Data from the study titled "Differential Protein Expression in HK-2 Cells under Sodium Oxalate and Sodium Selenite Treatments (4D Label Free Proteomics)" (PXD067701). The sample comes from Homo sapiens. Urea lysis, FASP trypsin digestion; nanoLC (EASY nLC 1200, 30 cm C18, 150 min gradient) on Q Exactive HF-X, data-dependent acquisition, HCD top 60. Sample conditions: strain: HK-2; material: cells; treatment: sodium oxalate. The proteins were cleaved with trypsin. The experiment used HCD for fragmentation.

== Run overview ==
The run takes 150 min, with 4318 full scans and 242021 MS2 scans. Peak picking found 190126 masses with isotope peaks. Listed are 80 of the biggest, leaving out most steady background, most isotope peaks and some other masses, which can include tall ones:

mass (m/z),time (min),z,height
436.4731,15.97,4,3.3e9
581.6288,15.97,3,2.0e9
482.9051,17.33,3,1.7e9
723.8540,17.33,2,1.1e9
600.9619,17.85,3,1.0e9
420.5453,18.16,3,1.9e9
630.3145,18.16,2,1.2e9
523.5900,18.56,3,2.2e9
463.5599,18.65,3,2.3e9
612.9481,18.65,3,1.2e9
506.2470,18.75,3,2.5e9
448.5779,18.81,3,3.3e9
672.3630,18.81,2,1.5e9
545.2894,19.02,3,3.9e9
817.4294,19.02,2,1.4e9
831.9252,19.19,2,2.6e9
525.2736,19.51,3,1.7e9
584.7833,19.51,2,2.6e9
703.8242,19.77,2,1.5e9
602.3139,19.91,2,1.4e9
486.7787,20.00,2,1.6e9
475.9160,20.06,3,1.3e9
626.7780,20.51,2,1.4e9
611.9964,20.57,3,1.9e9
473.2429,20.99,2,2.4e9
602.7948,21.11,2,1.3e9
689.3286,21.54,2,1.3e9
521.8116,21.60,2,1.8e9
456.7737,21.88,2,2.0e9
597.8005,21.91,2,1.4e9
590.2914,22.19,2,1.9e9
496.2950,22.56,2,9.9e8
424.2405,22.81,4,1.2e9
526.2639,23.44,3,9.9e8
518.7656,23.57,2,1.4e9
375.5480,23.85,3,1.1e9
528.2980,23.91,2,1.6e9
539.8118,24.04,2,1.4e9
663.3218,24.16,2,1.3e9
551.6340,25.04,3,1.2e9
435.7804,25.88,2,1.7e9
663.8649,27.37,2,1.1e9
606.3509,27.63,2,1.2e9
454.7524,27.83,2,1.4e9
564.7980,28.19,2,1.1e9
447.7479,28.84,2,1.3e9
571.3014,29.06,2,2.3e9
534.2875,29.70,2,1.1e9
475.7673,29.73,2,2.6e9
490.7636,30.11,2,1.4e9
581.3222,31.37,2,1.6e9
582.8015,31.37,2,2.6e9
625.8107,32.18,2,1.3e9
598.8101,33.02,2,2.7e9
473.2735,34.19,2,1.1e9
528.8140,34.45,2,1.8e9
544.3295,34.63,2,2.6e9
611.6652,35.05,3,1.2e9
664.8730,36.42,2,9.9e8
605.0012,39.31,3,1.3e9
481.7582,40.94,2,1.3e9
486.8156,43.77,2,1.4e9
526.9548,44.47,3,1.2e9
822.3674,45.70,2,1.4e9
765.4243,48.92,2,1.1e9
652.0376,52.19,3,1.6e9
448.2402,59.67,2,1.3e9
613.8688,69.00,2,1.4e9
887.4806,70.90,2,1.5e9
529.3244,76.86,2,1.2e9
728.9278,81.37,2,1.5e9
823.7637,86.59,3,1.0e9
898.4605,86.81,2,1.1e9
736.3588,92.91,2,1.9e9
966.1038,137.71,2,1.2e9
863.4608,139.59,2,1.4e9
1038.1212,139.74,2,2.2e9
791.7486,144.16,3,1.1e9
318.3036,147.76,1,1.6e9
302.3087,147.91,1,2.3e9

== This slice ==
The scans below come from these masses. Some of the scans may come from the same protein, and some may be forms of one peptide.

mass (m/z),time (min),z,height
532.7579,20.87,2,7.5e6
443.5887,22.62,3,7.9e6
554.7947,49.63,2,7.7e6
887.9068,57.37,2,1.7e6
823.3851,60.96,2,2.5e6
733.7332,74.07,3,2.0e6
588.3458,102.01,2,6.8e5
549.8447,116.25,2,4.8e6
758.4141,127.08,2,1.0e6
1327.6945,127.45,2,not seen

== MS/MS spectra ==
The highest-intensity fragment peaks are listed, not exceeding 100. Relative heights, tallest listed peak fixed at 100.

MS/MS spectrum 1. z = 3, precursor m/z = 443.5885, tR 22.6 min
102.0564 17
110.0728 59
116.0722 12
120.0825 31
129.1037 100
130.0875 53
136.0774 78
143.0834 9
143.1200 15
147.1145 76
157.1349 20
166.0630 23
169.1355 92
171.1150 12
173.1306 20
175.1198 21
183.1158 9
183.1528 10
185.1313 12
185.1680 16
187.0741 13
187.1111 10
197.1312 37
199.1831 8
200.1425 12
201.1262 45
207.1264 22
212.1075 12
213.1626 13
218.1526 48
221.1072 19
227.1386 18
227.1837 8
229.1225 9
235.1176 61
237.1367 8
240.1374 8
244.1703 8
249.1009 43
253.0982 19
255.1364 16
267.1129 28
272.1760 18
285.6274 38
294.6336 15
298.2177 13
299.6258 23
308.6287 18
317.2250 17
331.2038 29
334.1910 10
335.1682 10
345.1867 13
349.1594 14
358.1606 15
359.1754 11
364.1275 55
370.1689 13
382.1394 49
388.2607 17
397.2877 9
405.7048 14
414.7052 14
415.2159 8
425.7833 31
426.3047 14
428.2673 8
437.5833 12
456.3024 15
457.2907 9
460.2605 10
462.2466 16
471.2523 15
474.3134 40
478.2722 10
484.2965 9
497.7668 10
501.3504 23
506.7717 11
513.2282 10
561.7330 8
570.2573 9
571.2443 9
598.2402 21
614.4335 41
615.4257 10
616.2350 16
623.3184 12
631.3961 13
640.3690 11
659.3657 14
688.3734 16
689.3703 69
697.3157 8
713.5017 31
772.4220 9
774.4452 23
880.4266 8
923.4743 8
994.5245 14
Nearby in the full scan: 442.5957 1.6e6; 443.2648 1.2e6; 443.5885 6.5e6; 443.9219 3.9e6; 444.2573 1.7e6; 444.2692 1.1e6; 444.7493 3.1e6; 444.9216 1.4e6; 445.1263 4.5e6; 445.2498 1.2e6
Peptide: EHDPHVLLAVAK (prob. 99%)
Protein: Pre-mRNA-processing factor 6 (PRPF6, O94906)
Peak assignments: 102.06: a1, 110.07: imm(H), 129.10: y1-H2O, 130.09: y1-NH3, 147.11: y1, 200.14: y2-H2O, 201.13: y2-NH3, 218.15: y2, 249.10: b2-H2O, 267.11: b2, 298.22: internal LLA, 299.63: b5-H2O++, 308.63: b5++, 317.23: y3, 334.19: internal PHV, 349.16: b6-H2O++, 358.16: b6++, 364.13: b3-H2O, 382.14: b3, 388.26: y4, 397.29: internal VLLA, 405.70: b7-H2O++, 414.71: b7++, 425.78: y8++, 437.58: precursor-H2O+++, 462.25: b8-H2O++, 471.25: b8++, 474.31: y9++, 497.77: b9-H2O++, 501.35: y5, 506.77: b9++, 598.24: b5-H2O, 614.43: y6, 631.40: internal PHVLLA, 697.32: b6-H2O, 713.50: y7, 923.47: b8-H2O, 994.52: b9-H2O

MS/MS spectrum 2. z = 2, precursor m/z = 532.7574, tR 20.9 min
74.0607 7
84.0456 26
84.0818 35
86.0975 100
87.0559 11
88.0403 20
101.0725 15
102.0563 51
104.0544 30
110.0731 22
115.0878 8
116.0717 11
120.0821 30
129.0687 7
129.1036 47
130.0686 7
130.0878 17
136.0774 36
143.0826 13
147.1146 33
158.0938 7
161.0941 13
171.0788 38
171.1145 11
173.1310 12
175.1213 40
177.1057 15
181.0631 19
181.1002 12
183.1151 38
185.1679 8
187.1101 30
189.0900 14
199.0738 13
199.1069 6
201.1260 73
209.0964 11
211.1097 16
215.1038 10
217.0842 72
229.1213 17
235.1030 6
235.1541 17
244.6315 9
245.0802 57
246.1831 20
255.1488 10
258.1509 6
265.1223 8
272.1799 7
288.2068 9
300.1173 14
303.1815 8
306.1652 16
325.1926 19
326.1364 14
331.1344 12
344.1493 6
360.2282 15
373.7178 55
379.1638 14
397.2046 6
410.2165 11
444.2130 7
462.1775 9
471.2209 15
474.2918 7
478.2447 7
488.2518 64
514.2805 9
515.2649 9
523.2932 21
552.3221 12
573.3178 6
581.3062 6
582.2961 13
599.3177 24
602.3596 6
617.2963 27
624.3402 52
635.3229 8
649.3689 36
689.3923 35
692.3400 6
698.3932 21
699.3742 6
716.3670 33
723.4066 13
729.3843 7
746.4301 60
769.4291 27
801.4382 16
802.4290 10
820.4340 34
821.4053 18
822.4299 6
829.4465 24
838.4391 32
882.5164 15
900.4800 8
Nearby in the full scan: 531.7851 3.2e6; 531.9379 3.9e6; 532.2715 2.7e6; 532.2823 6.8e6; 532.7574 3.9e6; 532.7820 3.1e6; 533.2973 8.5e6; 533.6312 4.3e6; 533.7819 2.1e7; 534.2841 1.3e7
Peptide: DEMSQDIVK (prob. 90%)
Protein: Eukaryotic translation initiation factor 3 subunit H (EIF3H, O15372)
Peak assignments: 84.05: imm(E-H2O), 84.08: imm(K-NH3), 86.10: imm(L/I), 88.04: a1, 101.07: imm(Q), 102.06: imm(E), 104.05: imm(M), 129.10: y1-H2O, 130.09: y1-NH3, 147.11: y1, 217.08: a2, 245.08: b2, 246.18: y2, 444.21: internal SQDI, 602.36: y5, 689.39: y6, 802.43: y7-H2O, 820.43: y7

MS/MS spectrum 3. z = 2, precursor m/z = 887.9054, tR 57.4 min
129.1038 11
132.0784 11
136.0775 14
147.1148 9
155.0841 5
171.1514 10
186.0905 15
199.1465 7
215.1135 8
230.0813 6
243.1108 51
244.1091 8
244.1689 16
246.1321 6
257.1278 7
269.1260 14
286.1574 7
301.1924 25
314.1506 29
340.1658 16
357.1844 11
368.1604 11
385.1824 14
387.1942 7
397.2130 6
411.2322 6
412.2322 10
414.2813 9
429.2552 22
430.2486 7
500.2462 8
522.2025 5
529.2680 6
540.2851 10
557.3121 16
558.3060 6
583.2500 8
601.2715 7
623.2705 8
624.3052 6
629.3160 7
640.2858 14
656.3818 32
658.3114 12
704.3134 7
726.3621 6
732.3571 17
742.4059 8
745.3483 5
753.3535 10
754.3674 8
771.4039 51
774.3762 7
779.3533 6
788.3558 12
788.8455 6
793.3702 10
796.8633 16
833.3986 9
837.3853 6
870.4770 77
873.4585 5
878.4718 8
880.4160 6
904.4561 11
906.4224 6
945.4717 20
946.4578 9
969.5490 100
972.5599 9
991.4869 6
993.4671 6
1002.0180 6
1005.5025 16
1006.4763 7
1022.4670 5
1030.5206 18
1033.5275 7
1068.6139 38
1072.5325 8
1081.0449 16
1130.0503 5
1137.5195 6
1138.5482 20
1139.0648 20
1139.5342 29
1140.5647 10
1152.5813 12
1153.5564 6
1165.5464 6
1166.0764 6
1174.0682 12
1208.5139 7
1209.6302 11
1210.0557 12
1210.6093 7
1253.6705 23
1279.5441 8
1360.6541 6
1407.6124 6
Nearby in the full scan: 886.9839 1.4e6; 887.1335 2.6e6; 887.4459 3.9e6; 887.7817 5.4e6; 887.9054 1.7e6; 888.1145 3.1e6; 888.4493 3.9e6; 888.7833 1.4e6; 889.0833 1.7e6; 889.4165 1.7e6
Peptide: EDGGYTFTATPEDFPK (prob. 90%)
Protein: Transducin beta-like protein 2 (TBL2, Q9Y4P3)
Peak assignments: 129.10: y1-H2O, 136.08: imm(Y), 147.11: y1, 244.17: y2, 904.46: y8, 1005.50: y9, 1152.58: y10

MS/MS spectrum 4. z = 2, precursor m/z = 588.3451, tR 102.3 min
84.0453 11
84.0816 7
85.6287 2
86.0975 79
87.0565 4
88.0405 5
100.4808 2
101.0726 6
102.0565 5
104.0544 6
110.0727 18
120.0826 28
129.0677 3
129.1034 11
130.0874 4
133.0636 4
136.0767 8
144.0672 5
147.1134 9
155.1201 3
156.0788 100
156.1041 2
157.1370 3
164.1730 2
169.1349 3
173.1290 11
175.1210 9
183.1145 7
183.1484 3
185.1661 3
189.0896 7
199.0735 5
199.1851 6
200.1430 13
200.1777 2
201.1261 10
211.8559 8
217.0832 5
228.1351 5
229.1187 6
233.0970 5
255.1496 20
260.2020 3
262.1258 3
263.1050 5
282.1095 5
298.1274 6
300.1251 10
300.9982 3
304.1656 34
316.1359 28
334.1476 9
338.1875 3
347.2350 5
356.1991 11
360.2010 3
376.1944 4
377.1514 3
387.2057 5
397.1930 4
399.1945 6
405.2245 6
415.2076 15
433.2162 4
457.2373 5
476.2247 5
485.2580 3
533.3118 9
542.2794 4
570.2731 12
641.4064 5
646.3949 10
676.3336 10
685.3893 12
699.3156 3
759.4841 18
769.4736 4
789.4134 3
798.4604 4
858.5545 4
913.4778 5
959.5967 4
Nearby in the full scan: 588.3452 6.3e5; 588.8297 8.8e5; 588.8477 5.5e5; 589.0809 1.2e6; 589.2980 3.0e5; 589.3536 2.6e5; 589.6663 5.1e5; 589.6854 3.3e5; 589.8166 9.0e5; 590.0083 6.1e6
Peptide: DTTVLIWSLK (prob. 99%)
Protein: Transducin beta-like protein 2 (TBL2, Q9Y4P3)
Peak assignments: 84.08: imm(K-NH3), 86.10: imm(L/I), 88.04: a1, 129.10: y1-H2O, 130.09: y1-NH3, 147.11: y1, 189.09: a2, 199.07: b2-H2O, 217.08: b2, 260.20: y2, 300.13: b3-H2O, 347.24: y3, 387.21: internal IWS, 399.19: b4-H2O, 533.31: y4, 646.39: y5, 759.48: y6, 858.55: y7, 959.60: y8

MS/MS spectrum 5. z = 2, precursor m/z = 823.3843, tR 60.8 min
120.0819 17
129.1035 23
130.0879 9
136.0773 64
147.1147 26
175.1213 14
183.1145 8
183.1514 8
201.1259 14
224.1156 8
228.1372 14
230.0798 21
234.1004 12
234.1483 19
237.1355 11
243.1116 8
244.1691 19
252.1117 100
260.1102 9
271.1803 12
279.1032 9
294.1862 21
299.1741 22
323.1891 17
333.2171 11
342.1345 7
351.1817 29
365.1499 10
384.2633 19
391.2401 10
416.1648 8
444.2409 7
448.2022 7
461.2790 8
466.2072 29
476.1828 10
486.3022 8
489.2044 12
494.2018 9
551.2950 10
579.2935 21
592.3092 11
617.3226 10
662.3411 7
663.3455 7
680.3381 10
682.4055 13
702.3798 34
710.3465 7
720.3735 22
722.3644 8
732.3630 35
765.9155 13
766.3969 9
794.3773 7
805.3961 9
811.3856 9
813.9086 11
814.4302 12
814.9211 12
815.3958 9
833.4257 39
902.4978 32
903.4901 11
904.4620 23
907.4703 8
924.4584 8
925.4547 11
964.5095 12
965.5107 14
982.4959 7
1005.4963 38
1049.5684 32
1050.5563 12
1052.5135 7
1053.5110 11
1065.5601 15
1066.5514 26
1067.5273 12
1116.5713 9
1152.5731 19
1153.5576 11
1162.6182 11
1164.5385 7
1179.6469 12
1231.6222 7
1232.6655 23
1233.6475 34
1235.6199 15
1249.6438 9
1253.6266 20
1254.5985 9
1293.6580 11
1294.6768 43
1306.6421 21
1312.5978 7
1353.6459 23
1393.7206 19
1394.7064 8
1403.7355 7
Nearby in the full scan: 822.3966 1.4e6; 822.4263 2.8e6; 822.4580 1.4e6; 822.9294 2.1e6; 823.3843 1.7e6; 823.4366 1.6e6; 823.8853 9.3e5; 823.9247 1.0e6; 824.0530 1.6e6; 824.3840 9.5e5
Relative to scan 3, the neutral mass is about 129.04 Da lighter. Recurring here: that scan's y1, y2, y8, y9 and y10.
Peptide: DGGYTFTATPEDFPK (prob. 99%)
Protein: Transducin beta-like protein 2 (TBL2, Q9Y4P3)
Peak assignments: 120.08: imm(F), 129.10: y1-H2O, 130.09: y1-NH3, 136.08: imm(Y), 147.11: y1, 230.08: b3, 244.17: y2, 391.24: y3, 476.18: b5-H2O, 494.20: b5, 732.36: y6, 815.40: y7-H2O, 833.43: y7, 904.46: y8, 1005.50: y9, 1152.57: y10, 1235.62: y11-H2O, 1253.63: y11

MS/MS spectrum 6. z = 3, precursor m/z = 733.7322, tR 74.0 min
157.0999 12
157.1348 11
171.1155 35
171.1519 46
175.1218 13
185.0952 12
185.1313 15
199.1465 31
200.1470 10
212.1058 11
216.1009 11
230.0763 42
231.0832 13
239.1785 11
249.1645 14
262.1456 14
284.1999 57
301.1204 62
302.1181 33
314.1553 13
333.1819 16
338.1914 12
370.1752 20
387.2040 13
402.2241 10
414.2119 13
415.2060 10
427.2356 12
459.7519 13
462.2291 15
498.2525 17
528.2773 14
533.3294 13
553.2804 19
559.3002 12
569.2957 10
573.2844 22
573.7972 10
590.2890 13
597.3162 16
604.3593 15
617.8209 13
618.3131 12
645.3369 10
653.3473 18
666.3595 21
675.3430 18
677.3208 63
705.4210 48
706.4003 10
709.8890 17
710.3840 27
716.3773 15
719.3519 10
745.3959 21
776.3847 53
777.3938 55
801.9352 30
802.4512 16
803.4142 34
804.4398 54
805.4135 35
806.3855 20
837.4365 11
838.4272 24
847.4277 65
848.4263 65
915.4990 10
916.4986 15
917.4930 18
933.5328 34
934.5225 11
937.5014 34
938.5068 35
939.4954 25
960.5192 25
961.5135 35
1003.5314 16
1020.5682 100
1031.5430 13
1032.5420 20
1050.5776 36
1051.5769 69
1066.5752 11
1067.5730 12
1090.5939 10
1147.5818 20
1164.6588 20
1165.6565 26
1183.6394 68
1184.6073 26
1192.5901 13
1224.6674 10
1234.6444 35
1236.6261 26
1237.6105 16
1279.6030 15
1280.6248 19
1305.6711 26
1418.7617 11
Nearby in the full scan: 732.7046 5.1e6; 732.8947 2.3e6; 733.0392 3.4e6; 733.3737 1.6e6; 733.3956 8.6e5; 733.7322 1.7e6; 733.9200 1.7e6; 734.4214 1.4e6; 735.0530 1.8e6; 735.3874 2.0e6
Peptide: SPNAQVLALASGSSIHLYNTR (prob. 90%)
Protein: Transducin beta-like protein 2 (TBL2, Q9Y4P3)
Peak assignments: 157.10: a2, 175.12: y1, 185.10: b2, 370.18: b4, 553.28: y4, 617.82: y11++, 666.36: y5, 710.38: b7, 745.40: y14++, 801.94: y15++, 803.41: y6, 915.50: y17++, 916.50: y7, 1003.53: y8, 1147.58: y10, 1305.67: y12, 1418.76: y13

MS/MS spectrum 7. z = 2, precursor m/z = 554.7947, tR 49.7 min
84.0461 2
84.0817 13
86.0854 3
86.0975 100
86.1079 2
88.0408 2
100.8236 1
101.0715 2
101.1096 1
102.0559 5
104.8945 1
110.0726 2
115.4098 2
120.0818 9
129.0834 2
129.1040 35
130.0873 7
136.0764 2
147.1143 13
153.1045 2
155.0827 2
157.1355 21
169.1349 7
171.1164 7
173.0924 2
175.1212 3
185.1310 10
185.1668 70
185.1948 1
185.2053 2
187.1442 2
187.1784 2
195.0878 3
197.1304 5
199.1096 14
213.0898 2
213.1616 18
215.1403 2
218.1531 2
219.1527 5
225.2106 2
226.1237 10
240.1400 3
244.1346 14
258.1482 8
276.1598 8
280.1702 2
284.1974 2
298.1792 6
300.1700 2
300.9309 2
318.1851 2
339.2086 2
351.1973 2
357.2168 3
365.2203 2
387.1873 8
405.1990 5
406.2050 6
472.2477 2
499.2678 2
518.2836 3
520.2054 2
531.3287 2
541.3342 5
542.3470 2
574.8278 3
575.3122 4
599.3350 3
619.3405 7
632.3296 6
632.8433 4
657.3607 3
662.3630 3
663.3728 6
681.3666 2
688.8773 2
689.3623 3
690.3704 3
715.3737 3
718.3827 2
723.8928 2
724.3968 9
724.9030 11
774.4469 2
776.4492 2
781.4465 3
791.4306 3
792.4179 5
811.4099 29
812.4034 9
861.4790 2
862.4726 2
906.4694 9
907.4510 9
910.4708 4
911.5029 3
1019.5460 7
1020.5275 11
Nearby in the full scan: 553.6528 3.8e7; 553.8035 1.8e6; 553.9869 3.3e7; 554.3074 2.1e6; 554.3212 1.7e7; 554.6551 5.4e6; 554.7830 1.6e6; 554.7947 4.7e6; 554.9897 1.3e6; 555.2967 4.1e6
Peptide: TPVPDSFFAK (prob. 65%)
Protein: Pre-mRNA-processing factor 6 (PRPF6, O94906), if the peptide is right
Peak assignments: 84.08: imm(K-NH3), 88.04: imm(D), 101.11: imm(K), 120.08: imm(F), 129.10: y1-H2O, 130.09: y1-NH3, 147.11: y1, 171.12: a2, 199.11: b2, 218.15: y2, 280.17: b3-H2O, 298.18: b3, 300.17: y5++, 365.22: y3, 406.21: y7++, 599.34: y5, 811.41: y7, 910.47: y8

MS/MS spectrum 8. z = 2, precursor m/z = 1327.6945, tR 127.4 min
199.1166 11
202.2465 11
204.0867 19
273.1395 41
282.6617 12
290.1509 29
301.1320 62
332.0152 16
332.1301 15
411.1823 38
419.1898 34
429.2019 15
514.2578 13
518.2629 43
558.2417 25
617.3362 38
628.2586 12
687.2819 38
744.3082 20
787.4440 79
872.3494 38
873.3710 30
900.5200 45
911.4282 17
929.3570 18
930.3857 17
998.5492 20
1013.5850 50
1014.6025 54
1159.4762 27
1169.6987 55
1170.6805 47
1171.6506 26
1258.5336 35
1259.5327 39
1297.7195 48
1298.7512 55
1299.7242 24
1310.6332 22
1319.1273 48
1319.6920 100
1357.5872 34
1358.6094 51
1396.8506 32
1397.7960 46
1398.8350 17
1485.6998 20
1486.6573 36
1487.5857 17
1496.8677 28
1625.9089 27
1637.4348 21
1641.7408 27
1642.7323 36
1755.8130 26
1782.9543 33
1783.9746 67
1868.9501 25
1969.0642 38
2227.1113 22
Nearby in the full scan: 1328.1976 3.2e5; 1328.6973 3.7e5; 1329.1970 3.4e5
Peptide: HYQEEGQGTEVVQGVLLGLVVEDR (prob. 99%)
Protein: Eukaryotic translation initiation factor 3 subunit H (EIF3H, O15372)
Peak assignments: 273.14: a2, 290.15: y2, 301.13: b2, 411.18: b3-H2O, 419.19: y3, 518.26: y4, 558.24: b4, 617.34: y5, 687.28: b5, 744.31: b6, 787.44: y7, 872.35: b7, 900.52: y8, 929.36: b8, 1013.59: y9, 1159.48: b10, 1169.70: y11, 1258.53: b11, 1259.53: b11 isotope, 1357.59: b12, 1396.85: y13, 1485.70: b13, 1641.74: b15, 1642.73: b15 isotope

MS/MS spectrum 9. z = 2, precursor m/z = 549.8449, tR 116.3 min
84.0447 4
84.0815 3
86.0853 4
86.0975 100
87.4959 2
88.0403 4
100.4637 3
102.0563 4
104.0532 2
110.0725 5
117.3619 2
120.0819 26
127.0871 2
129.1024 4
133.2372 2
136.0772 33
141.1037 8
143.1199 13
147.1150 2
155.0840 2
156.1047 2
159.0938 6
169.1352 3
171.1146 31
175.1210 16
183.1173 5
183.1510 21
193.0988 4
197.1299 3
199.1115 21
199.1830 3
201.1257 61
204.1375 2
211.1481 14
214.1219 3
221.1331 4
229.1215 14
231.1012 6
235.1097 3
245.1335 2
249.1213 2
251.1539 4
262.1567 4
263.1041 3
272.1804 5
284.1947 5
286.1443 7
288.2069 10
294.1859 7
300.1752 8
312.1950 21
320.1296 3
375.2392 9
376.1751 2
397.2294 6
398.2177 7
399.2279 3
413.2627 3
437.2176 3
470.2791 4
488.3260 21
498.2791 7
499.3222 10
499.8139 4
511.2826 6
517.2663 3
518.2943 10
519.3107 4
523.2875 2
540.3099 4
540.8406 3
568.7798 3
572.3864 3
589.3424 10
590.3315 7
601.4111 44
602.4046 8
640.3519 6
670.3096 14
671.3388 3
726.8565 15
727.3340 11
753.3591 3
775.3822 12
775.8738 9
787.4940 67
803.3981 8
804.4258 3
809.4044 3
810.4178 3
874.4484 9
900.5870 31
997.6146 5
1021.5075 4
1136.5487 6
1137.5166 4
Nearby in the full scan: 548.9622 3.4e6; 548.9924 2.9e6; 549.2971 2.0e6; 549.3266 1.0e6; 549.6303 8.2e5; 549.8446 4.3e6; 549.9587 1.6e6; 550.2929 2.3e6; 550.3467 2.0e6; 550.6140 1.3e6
Peptide: TPLWLLLSR (prob. 99%)
Protein: Pre-mRNA-processing factor 6 (PRPF6, O94906)
Peak assignments: 86.10: imm(L/I), 159.09: imm(W), 171.11: a2, 175.12: y1, 183.12: internal LS-H2O, 183.15: internal PL-CO, 199.11: b2, 201.13: internal LS, 211.15: internal PL, 262.16: y2, 272.18: internal LW-CO, 294.19: b3-H2O, 300.18: internal LW, 312.20: b3, 375.24: y3, 397.23: internal PLW, 413.26: internal LWL, 470.28: a4, 488.33: y4, 498.28: b4, 499.32: y8++, 540.84: precursor-H2O++, 601.41: y5, 787.49: y6, 900.59: y7

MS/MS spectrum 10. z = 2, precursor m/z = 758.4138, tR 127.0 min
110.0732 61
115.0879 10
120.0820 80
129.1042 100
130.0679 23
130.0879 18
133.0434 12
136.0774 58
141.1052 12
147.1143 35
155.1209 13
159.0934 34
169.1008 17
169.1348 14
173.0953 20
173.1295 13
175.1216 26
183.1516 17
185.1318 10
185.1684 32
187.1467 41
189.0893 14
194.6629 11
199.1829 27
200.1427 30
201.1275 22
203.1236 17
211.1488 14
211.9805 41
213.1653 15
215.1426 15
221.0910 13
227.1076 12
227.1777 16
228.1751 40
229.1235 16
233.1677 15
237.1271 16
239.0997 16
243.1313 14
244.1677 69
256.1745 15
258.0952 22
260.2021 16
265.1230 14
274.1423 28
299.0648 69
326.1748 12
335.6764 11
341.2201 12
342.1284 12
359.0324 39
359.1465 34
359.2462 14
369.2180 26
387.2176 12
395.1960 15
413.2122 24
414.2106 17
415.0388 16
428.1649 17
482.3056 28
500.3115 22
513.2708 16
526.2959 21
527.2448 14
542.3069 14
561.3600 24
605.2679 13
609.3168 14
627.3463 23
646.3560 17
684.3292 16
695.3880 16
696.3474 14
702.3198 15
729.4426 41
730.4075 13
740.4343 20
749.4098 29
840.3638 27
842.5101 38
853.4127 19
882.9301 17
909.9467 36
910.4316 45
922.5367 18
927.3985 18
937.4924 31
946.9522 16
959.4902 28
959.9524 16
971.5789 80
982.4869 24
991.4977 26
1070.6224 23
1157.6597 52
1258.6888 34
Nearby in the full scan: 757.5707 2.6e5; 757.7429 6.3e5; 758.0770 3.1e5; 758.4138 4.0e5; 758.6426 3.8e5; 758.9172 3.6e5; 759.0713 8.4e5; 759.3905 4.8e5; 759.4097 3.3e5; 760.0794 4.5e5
Peptide: C(cam)PTSVELWLALAR (prob. 99%)
Protein: Pre-mRNA-processing factor 6 (PRPF6, O94906)
Peak assignments: 133.04: a1, 159.09: imm(W), 175.12: y1, 258.10: b2, 359.15: b3, 359.25: y3, 428.16: b4-H2O, 729.44: y6, 749.41: precursor-H2O++, 842.51: y7, 971.58: y8, 1070.62: y9, 1157.66: y10

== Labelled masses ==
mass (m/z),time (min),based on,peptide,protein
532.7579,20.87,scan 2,DEMSQDIVK,EIF3H
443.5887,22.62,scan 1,EHDPHVLLAVAK,PRPF6
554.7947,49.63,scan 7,TPVPDSFFAK (uncertain),"PRPF6, if the peptide is right"
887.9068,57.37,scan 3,EDGGYTFTATPEDFPK,TBL2
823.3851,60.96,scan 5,DGGYTFTATPEDFPK,TBL2
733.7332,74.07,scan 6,SPNAQVLALASGSSIHLYNTR,TBL2
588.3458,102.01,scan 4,DTTVLIWSLK,TBL2
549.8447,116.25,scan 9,TPLWLLLSR,PRPF6
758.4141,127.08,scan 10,C(cam)PTSVELWLALAR,PRPF6
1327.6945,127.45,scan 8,HYQEEGQGTEVVQGVLLGLVVEDR,EIF3H

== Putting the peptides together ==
- Scans 1, 9 and 10: 3 peptides of Pre-mRNA-processing factor 6 (PRPF6, O94906). These scans cover residues 430-442, 743-751 and 838-849 of its 941 residues. Scan 7 may belong here too.
- Scans 2 and 8: 2 peptides of Eukaryotic translation initiation factor 3 subunit H (EIF3H, O15372). These scans cover residues 52-75 and 251-259 of its 352 residues.
- Scans 3, 4, 5 and 6: 4 peptides of Transducin beta-like protein 2 (TBL2, Q9Y4P3). These scans cover residues 170-185, 209-218 and 340-360 of its 447 residues.